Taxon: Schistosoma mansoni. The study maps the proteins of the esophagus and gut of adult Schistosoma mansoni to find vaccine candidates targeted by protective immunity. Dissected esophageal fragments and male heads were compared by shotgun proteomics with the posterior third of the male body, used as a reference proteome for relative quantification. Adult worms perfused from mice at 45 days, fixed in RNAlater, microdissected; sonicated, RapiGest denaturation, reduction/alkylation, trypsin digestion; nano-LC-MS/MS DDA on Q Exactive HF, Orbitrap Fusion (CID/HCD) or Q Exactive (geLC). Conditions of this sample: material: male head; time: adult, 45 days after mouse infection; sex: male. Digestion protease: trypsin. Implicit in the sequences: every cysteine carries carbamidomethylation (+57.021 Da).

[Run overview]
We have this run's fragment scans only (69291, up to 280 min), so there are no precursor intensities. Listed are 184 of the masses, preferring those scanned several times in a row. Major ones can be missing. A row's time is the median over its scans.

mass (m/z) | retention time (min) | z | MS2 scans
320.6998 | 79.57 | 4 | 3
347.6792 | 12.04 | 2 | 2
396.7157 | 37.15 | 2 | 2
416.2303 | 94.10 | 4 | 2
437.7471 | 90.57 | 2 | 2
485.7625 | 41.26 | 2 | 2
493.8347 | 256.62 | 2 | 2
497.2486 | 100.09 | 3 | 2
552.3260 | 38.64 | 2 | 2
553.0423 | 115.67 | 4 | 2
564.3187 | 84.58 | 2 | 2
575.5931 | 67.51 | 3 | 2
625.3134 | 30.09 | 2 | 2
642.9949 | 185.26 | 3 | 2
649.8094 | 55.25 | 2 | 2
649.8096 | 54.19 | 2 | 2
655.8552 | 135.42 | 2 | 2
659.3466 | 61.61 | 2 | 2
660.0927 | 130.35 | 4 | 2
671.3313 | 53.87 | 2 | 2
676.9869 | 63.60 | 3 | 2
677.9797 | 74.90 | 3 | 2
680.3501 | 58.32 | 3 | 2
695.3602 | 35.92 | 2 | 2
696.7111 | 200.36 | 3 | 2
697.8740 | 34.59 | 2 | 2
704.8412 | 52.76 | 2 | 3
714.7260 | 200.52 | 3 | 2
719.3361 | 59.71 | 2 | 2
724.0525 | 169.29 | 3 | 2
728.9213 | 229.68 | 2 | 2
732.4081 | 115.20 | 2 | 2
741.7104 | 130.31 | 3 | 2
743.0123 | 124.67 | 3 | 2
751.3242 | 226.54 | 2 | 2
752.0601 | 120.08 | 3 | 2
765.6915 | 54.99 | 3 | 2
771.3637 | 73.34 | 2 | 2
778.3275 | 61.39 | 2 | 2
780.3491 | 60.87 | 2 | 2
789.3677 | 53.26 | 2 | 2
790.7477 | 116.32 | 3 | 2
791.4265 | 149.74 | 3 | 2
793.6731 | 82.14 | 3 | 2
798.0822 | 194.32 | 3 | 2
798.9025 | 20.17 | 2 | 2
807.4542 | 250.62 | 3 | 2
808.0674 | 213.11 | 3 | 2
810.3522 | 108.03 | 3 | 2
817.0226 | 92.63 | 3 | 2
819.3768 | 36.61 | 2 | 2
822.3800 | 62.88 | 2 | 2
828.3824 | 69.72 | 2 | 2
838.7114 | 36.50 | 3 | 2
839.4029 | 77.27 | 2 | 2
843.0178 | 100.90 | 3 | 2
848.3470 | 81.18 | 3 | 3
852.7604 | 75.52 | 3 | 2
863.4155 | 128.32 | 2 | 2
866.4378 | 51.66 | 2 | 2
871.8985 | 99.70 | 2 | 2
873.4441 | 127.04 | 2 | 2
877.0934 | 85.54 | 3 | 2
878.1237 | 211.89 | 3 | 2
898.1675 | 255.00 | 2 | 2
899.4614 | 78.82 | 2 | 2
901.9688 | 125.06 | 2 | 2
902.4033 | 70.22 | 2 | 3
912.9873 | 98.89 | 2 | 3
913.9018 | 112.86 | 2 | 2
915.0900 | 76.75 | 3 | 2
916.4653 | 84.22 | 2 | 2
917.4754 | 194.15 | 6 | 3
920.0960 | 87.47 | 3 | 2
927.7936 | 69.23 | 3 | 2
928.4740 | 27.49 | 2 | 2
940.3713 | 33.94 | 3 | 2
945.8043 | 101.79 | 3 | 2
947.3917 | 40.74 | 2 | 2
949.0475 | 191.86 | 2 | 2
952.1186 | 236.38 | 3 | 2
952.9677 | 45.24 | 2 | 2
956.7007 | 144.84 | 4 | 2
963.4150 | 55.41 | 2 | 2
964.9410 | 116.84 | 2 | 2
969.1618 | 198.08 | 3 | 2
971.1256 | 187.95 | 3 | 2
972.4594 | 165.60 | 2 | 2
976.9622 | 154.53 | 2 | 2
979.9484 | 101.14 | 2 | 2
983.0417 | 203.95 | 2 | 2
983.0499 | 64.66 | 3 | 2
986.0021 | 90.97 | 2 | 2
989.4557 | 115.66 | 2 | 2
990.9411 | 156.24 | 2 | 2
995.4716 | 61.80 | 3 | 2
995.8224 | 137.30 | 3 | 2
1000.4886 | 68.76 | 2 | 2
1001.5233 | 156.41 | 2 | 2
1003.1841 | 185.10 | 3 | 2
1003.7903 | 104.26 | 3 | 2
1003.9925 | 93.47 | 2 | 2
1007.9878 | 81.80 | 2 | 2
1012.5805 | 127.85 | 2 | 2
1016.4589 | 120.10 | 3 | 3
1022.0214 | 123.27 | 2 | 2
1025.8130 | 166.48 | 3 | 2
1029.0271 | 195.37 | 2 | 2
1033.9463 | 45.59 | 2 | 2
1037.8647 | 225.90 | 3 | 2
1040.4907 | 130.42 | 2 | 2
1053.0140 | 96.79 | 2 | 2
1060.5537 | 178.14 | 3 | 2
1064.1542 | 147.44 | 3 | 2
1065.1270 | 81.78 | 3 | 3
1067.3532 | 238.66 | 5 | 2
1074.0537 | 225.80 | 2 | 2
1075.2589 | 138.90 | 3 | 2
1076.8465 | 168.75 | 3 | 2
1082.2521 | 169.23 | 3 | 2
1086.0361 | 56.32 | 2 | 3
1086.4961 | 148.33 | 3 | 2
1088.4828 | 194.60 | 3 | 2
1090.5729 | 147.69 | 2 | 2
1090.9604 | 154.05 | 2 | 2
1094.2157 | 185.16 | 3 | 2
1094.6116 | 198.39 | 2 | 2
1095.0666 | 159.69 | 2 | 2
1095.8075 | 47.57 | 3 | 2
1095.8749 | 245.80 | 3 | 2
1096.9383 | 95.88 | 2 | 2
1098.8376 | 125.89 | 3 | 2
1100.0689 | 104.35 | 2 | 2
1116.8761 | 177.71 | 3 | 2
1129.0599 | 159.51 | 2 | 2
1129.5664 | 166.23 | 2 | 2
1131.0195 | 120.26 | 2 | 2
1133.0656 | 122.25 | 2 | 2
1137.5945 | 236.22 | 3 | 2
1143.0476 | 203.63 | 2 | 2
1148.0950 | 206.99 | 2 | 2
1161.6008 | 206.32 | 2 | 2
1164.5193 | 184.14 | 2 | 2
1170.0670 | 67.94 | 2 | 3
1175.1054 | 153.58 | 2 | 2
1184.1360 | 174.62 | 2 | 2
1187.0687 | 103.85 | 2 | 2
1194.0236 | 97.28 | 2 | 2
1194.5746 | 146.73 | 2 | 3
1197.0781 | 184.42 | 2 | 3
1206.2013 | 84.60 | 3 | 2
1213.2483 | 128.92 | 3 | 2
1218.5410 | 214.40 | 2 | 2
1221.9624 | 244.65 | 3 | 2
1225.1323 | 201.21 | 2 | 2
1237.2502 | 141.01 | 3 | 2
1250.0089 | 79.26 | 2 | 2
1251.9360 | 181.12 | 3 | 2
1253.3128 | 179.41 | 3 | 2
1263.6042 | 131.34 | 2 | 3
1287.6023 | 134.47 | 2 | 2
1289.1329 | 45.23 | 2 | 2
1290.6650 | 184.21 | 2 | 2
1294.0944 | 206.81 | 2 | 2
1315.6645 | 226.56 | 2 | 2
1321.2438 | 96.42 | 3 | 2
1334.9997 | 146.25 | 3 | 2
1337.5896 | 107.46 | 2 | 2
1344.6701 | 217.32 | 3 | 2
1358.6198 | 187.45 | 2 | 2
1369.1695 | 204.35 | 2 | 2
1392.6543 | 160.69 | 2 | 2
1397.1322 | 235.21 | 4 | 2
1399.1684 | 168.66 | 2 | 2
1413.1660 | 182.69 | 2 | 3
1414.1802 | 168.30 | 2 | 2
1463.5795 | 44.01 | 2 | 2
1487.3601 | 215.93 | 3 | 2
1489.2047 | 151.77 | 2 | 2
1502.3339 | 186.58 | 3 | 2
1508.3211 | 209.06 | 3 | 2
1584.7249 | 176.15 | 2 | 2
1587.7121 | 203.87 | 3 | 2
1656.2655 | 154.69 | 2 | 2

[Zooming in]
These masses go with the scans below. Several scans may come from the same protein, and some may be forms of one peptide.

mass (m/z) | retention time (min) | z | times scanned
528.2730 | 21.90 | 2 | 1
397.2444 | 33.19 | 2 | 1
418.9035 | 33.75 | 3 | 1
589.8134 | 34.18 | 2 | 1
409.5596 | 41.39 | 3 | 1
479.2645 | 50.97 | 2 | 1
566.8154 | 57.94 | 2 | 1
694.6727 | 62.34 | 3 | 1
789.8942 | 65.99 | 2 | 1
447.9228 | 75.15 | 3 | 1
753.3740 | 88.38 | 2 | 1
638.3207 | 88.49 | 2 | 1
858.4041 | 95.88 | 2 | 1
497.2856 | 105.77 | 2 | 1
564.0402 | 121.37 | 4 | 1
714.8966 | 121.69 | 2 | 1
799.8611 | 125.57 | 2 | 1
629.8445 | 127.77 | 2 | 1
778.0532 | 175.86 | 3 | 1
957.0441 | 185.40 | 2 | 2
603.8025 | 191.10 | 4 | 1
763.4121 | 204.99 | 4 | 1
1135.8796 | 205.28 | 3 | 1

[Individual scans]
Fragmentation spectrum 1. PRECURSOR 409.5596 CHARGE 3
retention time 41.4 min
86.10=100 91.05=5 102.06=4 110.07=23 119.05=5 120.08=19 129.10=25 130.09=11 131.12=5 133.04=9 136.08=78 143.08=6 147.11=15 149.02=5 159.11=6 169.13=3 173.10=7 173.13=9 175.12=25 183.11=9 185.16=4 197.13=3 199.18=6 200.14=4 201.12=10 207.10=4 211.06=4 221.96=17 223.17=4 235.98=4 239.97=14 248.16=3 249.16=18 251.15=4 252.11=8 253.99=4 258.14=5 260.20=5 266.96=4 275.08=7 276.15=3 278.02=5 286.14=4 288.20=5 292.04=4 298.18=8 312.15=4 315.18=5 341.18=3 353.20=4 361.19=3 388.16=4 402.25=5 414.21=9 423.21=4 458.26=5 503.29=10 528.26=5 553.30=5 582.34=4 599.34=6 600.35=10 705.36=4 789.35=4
Candidate: YIHNVPTNLR, 99%
Explained peaks: immonium L/I 86.10 | immonium H 110.07 | immonium Y 136.08 | internal-VP-CO 169.13 | y1 175.12 | internal-VP 197.13 | a2 249.16 | internal-IH 251.15 | internal-HN 252.11 | y2 288.20 | internal-VPT 298.18 | y3 402.25 | b3 414.21 | y4 503.29 | b4 528.26 | y5-H2O 582.34 | y5 600.35

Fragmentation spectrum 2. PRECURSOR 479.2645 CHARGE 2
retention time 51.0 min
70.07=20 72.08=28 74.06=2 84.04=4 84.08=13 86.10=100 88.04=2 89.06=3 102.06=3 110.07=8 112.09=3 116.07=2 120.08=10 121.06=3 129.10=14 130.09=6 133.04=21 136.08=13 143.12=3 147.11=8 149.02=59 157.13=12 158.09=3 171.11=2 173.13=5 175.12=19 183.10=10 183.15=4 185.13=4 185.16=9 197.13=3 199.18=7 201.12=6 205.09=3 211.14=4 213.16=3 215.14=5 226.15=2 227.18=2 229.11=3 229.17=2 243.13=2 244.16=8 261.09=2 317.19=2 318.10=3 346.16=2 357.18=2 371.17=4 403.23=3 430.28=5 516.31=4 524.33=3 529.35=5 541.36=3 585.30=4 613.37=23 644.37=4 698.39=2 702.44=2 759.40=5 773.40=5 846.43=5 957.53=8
Candidate: ALCPLVER, 99%
Explained peaks: immonium P 70.07 | immonium V 72.08 | immonium E-H2O 84.04 | immonium L/I 86.10 | immonium E 102.06 | immonium R-NH3 112.09 | immonium C(cam) 133.04 | a2 157.13 | y1-NH3 158.09 | y1 175.12 | internal-PL-CO 183.15 | b2 185.13 | internal-LV-CO 185.16 | internal-PL 211.14 | internal-LV 213.16 | internal-LCP 371.17 | y3 403.23 | y4 516.31 | y5 613.37 | y6 773.40
Probably mixed in: LSDDVLAAR, charge 2, m/z 480.26; its peaks: b2 201.12 | y3 317.19 | y4 430.28 | y5 529.35 | y6 644.37 | y7 759.40 | y8 846.43

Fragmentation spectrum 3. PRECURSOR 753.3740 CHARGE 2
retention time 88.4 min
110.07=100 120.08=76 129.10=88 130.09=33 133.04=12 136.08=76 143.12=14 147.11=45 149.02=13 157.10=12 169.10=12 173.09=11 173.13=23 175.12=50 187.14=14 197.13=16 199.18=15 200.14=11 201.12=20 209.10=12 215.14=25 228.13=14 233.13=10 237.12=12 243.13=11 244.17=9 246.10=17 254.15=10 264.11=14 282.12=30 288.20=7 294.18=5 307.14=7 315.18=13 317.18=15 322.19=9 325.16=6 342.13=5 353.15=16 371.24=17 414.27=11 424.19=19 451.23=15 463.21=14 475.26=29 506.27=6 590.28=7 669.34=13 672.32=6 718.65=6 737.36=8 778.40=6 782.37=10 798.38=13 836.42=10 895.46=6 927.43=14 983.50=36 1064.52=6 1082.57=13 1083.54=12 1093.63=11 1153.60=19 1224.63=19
Candidate: GSHAAVFVFDVSNR, 90%
Explained peaks: immonium H 110.07 | immonium F 120.08 | y1 175.12 | b3-H2O 264.11 | b3 282.12 | a4 325.16 | b4 353.15 | b5 424.19 | y4 475.26 | y5 590.28 | y6 737.36 | y7 836.42 | y8 983.50 | y9 1082.57 | y10 1153.60 | y11 1224.63

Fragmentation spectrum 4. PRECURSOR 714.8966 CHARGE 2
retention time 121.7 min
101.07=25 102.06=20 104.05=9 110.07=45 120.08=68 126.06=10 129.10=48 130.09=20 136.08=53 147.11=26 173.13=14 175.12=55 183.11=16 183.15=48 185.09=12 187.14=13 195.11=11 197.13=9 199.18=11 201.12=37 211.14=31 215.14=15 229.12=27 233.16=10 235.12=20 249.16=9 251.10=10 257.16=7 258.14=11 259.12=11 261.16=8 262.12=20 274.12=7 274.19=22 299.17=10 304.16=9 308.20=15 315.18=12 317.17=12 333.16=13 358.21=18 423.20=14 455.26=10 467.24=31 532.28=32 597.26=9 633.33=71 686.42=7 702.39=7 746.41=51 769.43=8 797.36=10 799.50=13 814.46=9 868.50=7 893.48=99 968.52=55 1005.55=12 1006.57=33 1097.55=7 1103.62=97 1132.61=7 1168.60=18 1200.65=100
Candidate: LDPPIFLTGSNVR, 99%
Explained peaks: immonium F 120.08 | y1 175.12 | internal-PI-CO 183.15 | internal-LT-CO 187.14 | internal-PP 195.11 | internal-LT-H2O 197.13 | a2 201.12 | internal-PI 211.14 | internal-LT 215.14 | b2 229.12 | internal-IF-CO 233.16 | y2-NH3 257.16 | internal-IF 261.16 | y2 274.19 | internal-PPI 308.20 | internal-PIF 358.21 | internal-PPIF 455.26 | y5 532.28 | y6 633.33 | y7 746.41 | y8 893.48 | y9 1006.57 | y10 1103.62

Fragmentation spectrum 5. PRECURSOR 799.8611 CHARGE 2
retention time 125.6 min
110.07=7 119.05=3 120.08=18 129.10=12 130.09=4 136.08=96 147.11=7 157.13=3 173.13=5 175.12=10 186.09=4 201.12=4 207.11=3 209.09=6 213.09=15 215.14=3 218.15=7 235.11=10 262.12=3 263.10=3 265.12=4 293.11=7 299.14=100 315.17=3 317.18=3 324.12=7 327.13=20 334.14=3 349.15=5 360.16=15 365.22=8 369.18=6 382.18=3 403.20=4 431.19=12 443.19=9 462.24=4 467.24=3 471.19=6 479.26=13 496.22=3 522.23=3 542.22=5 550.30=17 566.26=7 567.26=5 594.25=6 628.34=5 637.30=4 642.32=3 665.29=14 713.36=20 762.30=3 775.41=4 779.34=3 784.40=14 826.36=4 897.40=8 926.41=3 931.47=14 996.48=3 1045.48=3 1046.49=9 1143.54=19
Candidate: YYEPDFAYANFAK, 99%
Explained peaks: immonium F 120.08 | y1-H2O 129.10 | y1-NH3 130.09 | immonium Y 136.08 | y1 147.11 | internal-AN 186.09 | y2-NH3 201.12 | internal-AY-CO 207.11 | internal-PD 213.09 | y2 218.15 | internal-AY 235.11 | internal-NF 262.12 | internal-DF 263.10 | internal-YE-CO 265.12 | internal-YE 293.11 | a2 299.14 | b2 327.13 | internal-YAN 349.15 | internal-PDF 360.16 | y3 365.22 | internal-FAY 382.18 | internal-PDFA 431.19 | y4-NH3 462.24 | y4 479.26 | internal-YANF 496.22 | y5 550.30 | internal-PDFAY 594.25 | internal-PDFAYA 665.29 | y6 713.36 | y7 784.40 | y8 931.47 | y9 1046.49 | y10 1143.54

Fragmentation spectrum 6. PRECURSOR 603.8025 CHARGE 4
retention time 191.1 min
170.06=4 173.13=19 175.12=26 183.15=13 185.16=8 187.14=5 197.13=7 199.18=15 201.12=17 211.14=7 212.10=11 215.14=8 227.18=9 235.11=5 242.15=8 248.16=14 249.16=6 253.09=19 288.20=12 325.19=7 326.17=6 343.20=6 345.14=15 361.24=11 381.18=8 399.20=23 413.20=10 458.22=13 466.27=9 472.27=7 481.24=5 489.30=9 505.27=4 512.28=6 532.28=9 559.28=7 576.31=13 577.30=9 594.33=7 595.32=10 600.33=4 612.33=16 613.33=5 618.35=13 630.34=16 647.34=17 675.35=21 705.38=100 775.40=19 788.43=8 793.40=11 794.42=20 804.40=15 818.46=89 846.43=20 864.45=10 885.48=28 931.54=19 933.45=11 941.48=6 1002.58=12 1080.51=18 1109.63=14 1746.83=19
Candidate: FGVYHSLFEWFNPLYLHDK, 90%
Explained peaks: y3-H2O 381.18 | y3 399.20 | y4 512.28 | y5 675.35 | y6 788.43 | b7 804.40 | y7 885.48 | b9 1080.51

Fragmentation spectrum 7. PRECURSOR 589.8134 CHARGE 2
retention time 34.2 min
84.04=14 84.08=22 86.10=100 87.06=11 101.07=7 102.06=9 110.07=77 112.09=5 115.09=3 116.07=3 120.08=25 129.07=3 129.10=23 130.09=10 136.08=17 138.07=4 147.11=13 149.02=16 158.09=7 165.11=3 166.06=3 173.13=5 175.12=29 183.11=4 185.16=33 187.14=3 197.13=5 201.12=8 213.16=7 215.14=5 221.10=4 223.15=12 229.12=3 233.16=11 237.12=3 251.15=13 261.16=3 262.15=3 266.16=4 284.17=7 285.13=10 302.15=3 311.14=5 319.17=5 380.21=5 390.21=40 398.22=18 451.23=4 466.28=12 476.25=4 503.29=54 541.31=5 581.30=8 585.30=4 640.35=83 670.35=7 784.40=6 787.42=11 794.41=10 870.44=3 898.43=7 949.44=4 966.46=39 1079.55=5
Candidate: VIGDNVDKYR, 99%
Explained peaks: immonium K-NH3 84.08 | immonium L/I 86.10 | immonium N 87.06 | immonium R-NH3 112.09 | immonium Y 136.08 | y1-NH3 158.09 | y1 175.12 | a2 185.16 | b2 213.16 | y3 466.28 | y4 581.30 | y6 794.41 | y8-NH3 949.44 | y8 966.46 | y9 1079.55

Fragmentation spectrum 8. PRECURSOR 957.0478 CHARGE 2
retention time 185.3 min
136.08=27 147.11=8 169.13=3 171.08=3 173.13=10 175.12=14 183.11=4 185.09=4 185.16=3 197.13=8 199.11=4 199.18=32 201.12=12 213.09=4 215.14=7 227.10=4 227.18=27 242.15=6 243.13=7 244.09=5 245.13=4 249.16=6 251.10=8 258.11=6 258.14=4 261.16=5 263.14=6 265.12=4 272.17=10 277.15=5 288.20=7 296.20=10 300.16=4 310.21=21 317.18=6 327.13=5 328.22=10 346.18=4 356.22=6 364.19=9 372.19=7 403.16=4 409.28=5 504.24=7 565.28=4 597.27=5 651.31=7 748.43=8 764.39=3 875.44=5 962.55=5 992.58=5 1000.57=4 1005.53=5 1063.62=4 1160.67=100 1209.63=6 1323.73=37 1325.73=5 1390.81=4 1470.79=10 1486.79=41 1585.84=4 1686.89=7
Candidate: ILTVYYPTTISYLLPR, 99%
Explained peaks: immonium Y 136.08 | internal-TV-CO 173.13 | y1 175.12 | internal-TV-H2O 183.11 | internal-LT-H2O 197.13 | internal-PT 199.11 | a2 199.18 | internal-TV 201.12 | internal-LT 215.14 | b2 227.18 | internal-YL-CO 249.16 | internal-SY 251.10 | internal-VY 263.14 | y2 272.17 | internal-YL 277.15 | internal-PTT 300.16 | b3-H2O 310.21 | internal-YY 327.13 | b3 328.22 | internal-TVY-H2O 346.18 | internal-TVY 364.19 | b4-H2O 409.28 | y6 748.43 | y8 962.55 | y9 1063.62 | y10 1160.67 | y11 1323.73 | y12 1486.79 | y13 1585.84 | y14 1686.89

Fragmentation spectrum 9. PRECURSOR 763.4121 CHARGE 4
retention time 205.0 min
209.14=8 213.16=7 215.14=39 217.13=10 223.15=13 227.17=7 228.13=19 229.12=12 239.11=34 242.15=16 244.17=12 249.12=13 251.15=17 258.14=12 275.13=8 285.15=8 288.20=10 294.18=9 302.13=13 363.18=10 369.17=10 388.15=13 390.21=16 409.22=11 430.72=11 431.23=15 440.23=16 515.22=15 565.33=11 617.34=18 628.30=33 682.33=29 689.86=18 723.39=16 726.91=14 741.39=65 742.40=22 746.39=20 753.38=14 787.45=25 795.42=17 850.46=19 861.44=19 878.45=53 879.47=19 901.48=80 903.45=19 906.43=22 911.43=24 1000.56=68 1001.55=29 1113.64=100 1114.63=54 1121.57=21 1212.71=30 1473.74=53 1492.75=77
Candidate: HTFEIIHLLSGENPIHVLVNAVLNSGAR, 90%
Explained peaks: internal-VL 213.16 | internal-IH-CO 223.15 | internal-II 227.17 | internal-LN 228.13 | b2 239.11 | internal-TF 249.12 | internal-IH 251.15 | internal-LSG 258.14 | y4 390.21 | b7-H2O^2 430.72 | b4 515.22 | y6 617.34 | b5 628.30 | b6-H2O 723.39 | b6 741.39 | b13^2 746.39 | y8 787.45 | a7 850.46 | b7 878.45 | y9 901.48 | y10 1000.56 | y11 1113.64 | y12 1212.71 | b13-H2O 1473.74

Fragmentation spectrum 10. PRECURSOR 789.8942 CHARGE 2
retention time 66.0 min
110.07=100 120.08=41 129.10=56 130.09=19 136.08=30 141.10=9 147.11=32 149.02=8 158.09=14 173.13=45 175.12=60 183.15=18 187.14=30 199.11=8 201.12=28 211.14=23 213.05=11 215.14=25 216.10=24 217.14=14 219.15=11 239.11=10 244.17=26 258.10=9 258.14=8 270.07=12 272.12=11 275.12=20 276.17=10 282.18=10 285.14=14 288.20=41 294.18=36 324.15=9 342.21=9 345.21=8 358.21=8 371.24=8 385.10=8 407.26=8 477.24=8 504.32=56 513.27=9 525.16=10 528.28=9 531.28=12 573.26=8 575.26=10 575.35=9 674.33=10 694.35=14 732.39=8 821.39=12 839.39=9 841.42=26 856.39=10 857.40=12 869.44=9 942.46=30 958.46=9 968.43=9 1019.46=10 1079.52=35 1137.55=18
Candidate: TLANFYHASGEQIK, 90%
Explained peaks: immonium H 110.07 | immonium F 120.08 | y1-H2O 129.10 | y1-NH3 130.09 | immonium Y 136.08 | y1 147.11 | a2 187.14 | b2 215.14 | internal-ASG 216.10 | y12-NH3^2 674.33 | y7 732.39 | y8 869.44

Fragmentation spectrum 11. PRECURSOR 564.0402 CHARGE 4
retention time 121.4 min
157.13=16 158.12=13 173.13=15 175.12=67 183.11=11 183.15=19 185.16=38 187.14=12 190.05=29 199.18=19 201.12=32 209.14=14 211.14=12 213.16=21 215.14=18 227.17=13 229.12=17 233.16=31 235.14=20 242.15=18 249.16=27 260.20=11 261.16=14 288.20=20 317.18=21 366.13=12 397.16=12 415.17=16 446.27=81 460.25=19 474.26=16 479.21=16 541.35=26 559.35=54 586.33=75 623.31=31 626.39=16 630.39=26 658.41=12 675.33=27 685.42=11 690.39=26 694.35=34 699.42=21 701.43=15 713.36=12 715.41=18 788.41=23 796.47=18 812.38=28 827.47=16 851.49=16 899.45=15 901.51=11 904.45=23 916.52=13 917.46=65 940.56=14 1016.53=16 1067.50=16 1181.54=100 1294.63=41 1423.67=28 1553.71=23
Candidate: NYHFIHPSANLEEAALGTIR, 99%
Explained peaks: y1 175.12 | internal-ALG 242.15 | y2 288.20 | b3-H2O 397.16 | b3 415.17 | y4 446.27 | y5-H2O 541.35 | y5 559.35 | y6 630.39 | b5 675.33 | y7 701.43 | b6 812.38 | b16^2 904.45 | b9 1067.50 | b10 1181.54 | b11 1294.63 | b12 1423.67

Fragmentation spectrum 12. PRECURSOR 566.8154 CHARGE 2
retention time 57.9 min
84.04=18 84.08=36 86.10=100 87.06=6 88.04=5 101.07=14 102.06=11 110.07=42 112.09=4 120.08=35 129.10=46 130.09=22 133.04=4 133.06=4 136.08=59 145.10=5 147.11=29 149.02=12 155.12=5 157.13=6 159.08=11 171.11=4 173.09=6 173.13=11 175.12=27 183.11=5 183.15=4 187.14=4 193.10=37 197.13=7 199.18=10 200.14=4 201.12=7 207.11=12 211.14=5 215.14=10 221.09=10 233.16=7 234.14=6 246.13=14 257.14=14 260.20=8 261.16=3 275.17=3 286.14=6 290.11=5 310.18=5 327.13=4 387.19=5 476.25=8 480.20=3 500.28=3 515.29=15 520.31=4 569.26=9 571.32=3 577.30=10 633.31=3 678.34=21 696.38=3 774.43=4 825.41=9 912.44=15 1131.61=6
Candidate: none found

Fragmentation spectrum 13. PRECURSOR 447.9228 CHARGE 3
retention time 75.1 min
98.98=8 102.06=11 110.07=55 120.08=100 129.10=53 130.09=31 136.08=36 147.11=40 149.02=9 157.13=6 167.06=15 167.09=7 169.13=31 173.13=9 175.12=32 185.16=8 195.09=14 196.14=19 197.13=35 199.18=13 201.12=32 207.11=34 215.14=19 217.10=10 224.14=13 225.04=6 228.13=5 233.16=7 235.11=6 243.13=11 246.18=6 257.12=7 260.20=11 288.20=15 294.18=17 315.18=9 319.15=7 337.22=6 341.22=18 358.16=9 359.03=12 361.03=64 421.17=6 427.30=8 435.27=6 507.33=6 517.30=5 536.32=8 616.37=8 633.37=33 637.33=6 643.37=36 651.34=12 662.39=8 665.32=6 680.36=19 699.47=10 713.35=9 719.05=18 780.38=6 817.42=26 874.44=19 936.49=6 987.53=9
Candidate: QLLLGHYEQLK, 99%
Explained peaks: immonium E 102.06 | immonium H 110.07 | y1-H2O 129.10 | y1-NH3 130.09 | immonium Y 136.08 | y1 147.11 | b2-H2O 224.14 | y2 260.20 | b3-H2O 337.22 | internal-YEQ 421.17 | b5-H2O 507.33 | y4 517.30 | y5 680.36 | y6 817.42 | y7 874.44 | b8-H2O 936.49 | y8 987.53

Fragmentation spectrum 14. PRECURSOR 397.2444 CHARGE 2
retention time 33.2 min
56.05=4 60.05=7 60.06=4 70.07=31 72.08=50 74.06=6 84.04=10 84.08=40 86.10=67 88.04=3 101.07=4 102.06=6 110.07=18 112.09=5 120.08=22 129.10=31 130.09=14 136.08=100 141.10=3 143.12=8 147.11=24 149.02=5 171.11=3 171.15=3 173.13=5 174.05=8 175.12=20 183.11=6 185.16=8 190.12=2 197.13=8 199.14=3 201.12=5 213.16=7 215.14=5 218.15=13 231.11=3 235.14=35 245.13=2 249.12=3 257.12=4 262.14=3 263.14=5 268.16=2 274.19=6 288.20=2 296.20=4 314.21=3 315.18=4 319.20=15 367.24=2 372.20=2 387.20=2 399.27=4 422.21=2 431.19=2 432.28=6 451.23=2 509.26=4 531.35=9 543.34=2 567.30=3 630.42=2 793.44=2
Candidate: YVVLTAK, 99%
Explained peaks: immonium V 72.08 | immonium T 74.06 | immonium K-NH3 84.08 | immonium L/I 86.10 | y1-H2O 129.10 | y1-NH3 130.09 | immonium Y 136.08 | y1 147.11 | internal-VV-CO 171.15 | internal-VL-CO 185.16 | internal-LT-H2O 197.13 | internal-VV 199.14 | y2-NH3 201.12 | internal-VL 213.16 | internal-LT 215.14 | y2 218.15 | a2 235.14 | b2-H2O 245.13 | b2 263.14 | internal-VLT-H2O 296.20 | internal-VLT 314.21 | y3 319.20 | y4 432.28 | y5 531.35 | y6 630.42

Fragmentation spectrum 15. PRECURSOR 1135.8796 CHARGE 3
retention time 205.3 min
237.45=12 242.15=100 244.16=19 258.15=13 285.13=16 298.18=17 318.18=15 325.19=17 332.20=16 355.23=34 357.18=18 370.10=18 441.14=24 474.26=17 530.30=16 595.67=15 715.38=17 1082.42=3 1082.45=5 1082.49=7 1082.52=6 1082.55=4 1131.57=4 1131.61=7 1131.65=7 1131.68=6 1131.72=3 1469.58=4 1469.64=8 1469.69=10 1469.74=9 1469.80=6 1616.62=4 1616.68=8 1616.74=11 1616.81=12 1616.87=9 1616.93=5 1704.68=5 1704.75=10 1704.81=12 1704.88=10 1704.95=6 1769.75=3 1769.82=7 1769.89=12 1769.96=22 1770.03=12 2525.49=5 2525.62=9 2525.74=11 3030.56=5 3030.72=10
Candidate: none found

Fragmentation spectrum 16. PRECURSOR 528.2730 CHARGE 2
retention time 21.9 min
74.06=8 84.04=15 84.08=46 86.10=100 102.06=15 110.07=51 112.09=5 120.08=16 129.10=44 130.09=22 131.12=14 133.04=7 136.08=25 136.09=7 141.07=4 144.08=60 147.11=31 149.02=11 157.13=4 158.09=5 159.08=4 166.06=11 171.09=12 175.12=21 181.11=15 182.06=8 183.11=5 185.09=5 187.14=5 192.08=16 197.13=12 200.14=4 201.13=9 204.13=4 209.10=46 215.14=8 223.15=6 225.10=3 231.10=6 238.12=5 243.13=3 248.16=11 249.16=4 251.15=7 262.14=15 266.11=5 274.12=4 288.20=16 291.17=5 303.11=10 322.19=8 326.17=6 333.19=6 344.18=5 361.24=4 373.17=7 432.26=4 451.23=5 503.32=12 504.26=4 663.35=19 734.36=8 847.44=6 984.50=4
Candidate: AHLTELEDK, 99%
Explained peaks: immonium T 74.06 | immonium E-H2O 84.04 | immonium K-NH3 84.08 | immonium L/I 86.10 | immonium E 102.06 | immonium H 110.07 | y1-H2O 129.10 | y1-NH3 130.09 | y1 147.11 | a2 181.11 | b2 209.10 | y2 262.14 | b3 322.19 | internal-LTE-H2O 326.17 | b6^2 333.19 | internal-LTE 344.18 | y3-H2O 373.17 | y6 734.36 | y7 847.44 | y8 984.50

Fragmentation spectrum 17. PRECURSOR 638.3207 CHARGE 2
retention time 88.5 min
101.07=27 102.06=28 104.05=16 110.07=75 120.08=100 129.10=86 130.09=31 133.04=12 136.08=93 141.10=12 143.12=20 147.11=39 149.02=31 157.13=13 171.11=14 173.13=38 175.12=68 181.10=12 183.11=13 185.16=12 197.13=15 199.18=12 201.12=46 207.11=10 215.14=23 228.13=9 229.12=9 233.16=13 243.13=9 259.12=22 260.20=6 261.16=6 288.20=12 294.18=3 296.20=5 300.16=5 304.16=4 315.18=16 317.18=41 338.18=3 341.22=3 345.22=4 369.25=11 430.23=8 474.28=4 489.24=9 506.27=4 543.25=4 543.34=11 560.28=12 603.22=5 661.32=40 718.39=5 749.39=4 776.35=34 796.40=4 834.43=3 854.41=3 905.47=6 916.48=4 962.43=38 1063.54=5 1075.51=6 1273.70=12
Candidate: LSIWDTAGQER, 99%
Explained peaks: immonium Q 101.07 | immonium E 102.06 | a2 173.13 | y1 175.12 | b2-H2O 183.11 | b2 201.12 | b3-H2O 296.20 | y2 304.16 | y4 489.24 | y5 560.28 | y6 661.32 | y7 776.35 | y8 962.43 | y9 1075.51

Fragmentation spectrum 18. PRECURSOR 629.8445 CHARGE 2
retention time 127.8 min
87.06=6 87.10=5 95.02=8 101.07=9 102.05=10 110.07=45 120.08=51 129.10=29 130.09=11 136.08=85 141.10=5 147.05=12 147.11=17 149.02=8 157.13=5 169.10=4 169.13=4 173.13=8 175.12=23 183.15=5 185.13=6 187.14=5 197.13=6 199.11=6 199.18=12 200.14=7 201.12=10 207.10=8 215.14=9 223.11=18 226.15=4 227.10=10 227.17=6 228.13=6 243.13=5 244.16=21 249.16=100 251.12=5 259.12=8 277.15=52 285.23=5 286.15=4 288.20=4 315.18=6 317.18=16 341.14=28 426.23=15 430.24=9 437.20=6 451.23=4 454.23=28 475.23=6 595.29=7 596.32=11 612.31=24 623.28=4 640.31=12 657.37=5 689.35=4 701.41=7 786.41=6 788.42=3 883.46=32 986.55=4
Candidate: LYVPENLWPK, 99%
Explained peaks: immonium N 87.06 | immonium E 102.05 | y1-H2O 129.10 | y1-NH3 130.09 | immonium Y 136.08 | y1 147.11 | y2-H2O 226.15 | y2 244.16 | a2 249.16 | b2 277.15 | internal-PEN 341.14 | y3 430.24 | internal-PENL 454.23 | internal-PENLW 640.31 | y5 657.37 | y6 786.41 | y7 883.46

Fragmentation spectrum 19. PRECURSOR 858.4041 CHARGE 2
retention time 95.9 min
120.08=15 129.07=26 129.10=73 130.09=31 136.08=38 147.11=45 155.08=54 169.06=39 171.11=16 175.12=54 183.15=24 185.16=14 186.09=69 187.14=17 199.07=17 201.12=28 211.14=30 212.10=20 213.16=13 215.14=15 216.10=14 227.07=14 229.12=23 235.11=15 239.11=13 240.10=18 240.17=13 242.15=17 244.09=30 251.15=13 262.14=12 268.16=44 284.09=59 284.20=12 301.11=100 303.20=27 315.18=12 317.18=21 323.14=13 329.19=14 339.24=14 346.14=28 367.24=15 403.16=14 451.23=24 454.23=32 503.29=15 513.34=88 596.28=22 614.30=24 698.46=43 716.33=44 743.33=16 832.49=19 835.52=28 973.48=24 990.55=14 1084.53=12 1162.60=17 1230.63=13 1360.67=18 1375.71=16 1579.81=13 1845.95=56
Candidate: (-17.03)-QPNKYEPNWNSLDK, 90%
Explained peaks: y1-H2O 129.10 | y1-NH3 130.09 | immonium Y 136.08 | y1 147.11 | y2 262.14 | b3 323.14 | b4 451.23 | b5-H2O 596.28 | b5 614.30 | b6 743.33 | y8 973.48

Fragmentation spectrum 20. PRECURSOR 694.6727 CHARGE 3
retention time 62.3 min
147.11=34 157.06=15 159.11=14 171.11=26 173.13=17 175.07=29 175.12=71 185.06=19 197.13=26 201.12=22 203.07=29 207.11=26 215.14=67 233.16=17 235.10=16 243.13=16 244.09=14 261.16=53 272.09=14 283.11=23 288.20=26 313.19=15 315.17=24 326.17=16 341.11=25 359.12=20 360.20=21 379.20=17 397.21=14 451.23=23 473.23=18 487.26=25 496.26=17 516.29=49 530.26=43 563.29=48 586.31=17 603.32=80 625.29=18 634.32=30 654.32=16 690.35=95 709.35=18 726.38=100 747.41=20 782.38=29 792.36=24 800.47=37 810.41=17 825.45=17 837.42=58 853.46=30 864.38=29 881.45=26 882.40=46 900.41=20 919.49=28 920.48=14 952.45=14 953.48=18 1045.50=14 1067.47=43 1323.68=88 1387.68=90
Candidate: DSSSVASSGTLHQVPVGPDNK, 90%
Explained peaks: y1 147.11 | a2 175.07 | b2-H2O 185.06 | b2 203.07 | y2 261.16 | b3-H2O 272.09 | y6^2 315.17 | b4-H2O 359.12 | y4 473.23 | y5 530.26 | y7-NH3 709.35 | y7 726.38 | y8 825.45
Probably mixed in: LTGSHETSSINDFSSGVANR, charge 3, m/z 693.66; its peaks: y1 175.12 | b2 215.14 | y3 360.20 | y5 516.29 | y6 603.32 | b6 625.29 | y7 690.35 | y8 837.42 | b9 900.41 | y9 952.45

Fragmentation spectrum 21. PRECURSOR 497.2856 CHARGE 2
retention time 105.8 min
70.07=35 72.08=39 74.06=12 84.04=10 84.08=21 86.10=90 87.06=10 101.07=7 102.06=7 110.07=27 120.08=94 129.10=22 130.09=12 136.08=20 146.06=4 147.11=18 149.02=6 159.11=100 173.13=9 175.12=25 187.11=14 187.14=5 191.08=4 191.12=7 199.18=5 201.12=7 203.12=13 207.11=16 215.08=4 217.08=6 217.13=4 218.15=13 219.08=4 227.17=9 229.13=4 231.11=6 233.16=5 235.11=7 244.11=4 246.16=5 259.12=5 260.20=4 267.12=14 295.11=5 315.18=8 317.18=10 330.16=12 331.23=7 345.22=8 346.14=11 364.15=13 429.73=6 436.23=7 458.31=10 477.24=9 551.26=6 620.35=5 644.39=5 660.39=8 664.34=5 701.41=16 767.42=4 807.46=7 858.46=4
Candidate: SVFSELIAK, 99%
Explained peaks: immonium V 72.08 | immonium E-H2O 84.04 | immonium K-NH3 84.08 | immonium L/I 86.10 | immonium E 102.06 | immonium F 120.08 | y1-H2O 129.10 | y1-NH3 130.09 | y1 147.11 | a2 159.11 | b2 187.11 | internal-LI-CO 199.18 | y2-NH3 201.12 | internal-FS-CO 207.11 | internal-SE 217.08 | y2 218.15 | internal-LI 227.17 | internal-FS 235.11 | internal-SEL 330.16 | y3 331.23 | internal-FSE-H2O 346.14 | internal-FSE 364.15 | internal-FSEL 477.24 | y6 660.39 | y7 807.46
Probably mixed in: M(+15.99)FGWLVAR, charge 2, m/z 498.26; its peaks: y1 175.12 | y2 246.16 | b2 295.11 | y3 345.22 | y4 458.31 | y5 644.39 | y6 701.41

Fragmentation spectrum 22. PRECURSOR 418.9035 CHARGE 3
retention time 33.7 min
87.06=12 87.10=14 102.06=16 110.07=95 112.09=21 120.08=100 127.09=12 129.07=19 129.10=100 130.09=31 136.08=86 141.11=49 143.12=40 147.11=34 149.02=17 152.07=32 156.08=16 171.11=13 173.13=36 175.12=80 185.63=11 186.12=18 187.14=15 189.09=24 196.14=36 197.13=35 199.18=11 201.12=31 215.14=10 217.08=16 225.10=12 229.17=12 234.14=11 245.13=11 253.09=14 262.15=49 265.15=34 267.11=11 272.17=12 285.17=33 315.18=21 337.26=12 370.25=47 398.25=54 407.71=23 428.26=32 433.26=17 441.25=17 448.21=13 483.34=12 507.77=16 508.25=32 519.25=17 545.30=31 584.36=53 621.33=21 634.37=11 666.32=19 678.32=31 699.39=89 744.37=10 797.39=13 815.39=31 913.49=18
Candidate: RQILPFEHSK, 99%
Explained peaks: immonium E 102.06 | immonium H 110.07 | immonium R-NH3 112.09 | immonium F 120.08 | y1-H2O 129.10 | y1-NH3 130.09 | y1 147.11 | y2 234.14 | b2 285.17 | a3 370.25 | b3 398.25 | y6 744.37

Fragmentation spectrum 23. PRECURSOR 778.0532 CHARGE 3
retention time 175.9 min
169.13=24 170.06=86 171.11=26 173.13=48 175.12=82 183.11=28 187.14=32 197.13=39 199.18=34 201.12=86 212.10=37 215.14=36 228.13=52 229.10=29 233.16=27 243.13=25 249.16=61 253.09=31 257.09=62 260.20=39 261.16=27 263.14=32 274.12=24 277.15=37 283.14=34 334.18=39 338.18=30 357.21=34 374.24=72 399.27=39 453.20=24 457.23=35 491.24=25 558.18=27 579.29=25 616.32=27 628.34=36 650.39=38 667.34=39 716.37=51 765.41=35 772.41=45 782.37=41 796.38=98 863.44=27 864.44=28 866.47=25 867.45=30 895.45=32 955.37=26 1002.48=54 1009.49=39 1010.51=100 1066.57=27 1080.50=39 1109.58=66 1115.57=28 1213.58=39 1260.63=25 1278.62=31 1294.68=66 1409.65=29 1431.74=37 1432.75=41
Candidate: WSADDLNVHDLSLTDYINIK, 90%
Explained peaks: y2 260.20 | b2 274.12 | y3-NH3 357.21 | y3 374.24 | y5 650.39 | y12^2 716.37 | y6 765.41 | y7 866.47 | y9 1066.57 | y11 1294.68 | y12 1431.74 | y12 isotope 1432.75

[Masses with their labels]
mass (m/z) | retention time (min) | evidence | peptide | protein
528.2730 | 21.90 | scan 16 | AHLTELEDK | Putative rab-18 (G4V7H8)
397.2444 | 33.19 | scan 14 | YVVLTAK | alpha-L-fucosidase (A0A3Q0KP50)
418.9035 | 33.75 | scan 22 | RQILPFEHSK | Multifunctional fusion protein (A0A3Q0KGZ5)
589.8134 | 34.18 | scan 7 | VIGDNVDKYR | Multifunctional fusion protein (A0A3Q0KGZ5)
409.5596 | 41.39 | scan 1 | YIHNVPTNLR | ZP domain-containing protein (G4LWV6)
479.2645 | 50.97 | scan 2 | ALCPLVER | Putative 40s ribosomal protein S5 (G4V605)
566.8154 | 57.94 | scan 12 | unknown | -
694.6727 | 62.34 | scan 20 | DSSSVASSGTLHQVPVGPDNK | ZP domain-containing protein (G4LWV6)
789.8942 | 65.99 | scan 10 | TLANFYHASGEQIK | Multifunctional fusion protein (A0A3Q0KGZ5)
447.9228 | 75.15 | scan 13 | QLLLGHYEQLK | Multifunctional fusion protein (A0A3Q0KGZ5)
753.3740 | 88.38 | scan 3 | GSHAAVFVFDVSNR | Putative rab-18 (G4V7H8)
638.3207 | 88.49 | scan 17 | LSIWDTAGQER | Putative rab-18 (G4V7H8)
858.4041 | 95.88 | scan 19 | (-17.03)-QPNKYEPNWNSLDK | alpha-L-fucosidase (A0A3Q0KP50)
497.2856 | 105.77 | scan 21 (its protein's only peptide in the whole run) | SVFSELIAK | Mitochondrial carnitine/acylcarnitine carrier protein-related (G4VCL1) (rests on one peptide)
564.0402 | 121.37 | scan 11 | NYHFIHPSANLEEAALGTIR | Multifunctional fusion protein (A0A3Q0KGZ5)
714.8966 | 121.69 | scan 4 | LDPPIFLTGSNVR | ZP domain-containing protein (G4LWV6)
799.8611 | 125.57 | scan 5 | YYEPDFAYANFAK | alpha-L-fucosidase (A0A3Q0KP50)
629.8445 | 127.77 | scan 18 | LYVPENLWPK | Multifunctional fusion protein (A0A3Q0KGZ5)
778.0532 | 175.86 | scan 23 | WSADDLNVHDLSLTDYINIK | Putative 40s ribosomal protein S5 (G4V605)
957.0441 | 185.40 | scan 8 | ILTVYYPTTISYLLPR | ZP domain-containing protein (G4LWV6)
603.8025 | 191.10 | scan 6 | FGVYHSLFEWFNPLYLHDK | alpha-L-fucosidase (A0A3Q0KP50)
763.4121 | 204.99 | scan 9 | HTFEIIHLLSGENPIHVLVNAVLNSGAR | Putative 40s ribosomal protein S5 (G4V605)
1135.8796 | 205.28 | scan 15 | unknown | -

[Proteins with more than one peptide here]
- Scans 1, 4, 8 and 20: 4 peptides of ZP domain-containing protein (G4LWV6). These scans cover residues 157-179, 293-308 and 398-418 of its 780 residues.
- Scans 2, 9 and 23: 3 peptides of Putative 40s ribosomal protein S5 (G4V605). These scans cover residues 13-32, 54-61 and 85-112 of its 194 residues.
- Scans 3, 16 and 17: 3 peptides of Putative rab-18 (G4V7H8). These scans cover residues 63-73, 84-97 and 195-203 of its 211 residues.
- Scans 5, 6, 14 and 19: 4 peptides of alpha-L-fucosidase (A0A3Q0KP50). These scans cover residues 30-43, 95-107, 130-136 and 179-197 of its 527 residues.
- Scans 7, 10, 11, 13, 18 and 22: 6 peptides of Multifunctional fusion protein (A0A3Q0KGZ5). These scans cover residues 79-102, 296-305, 318-337, 353-362 and 365-375 of its 535 residues.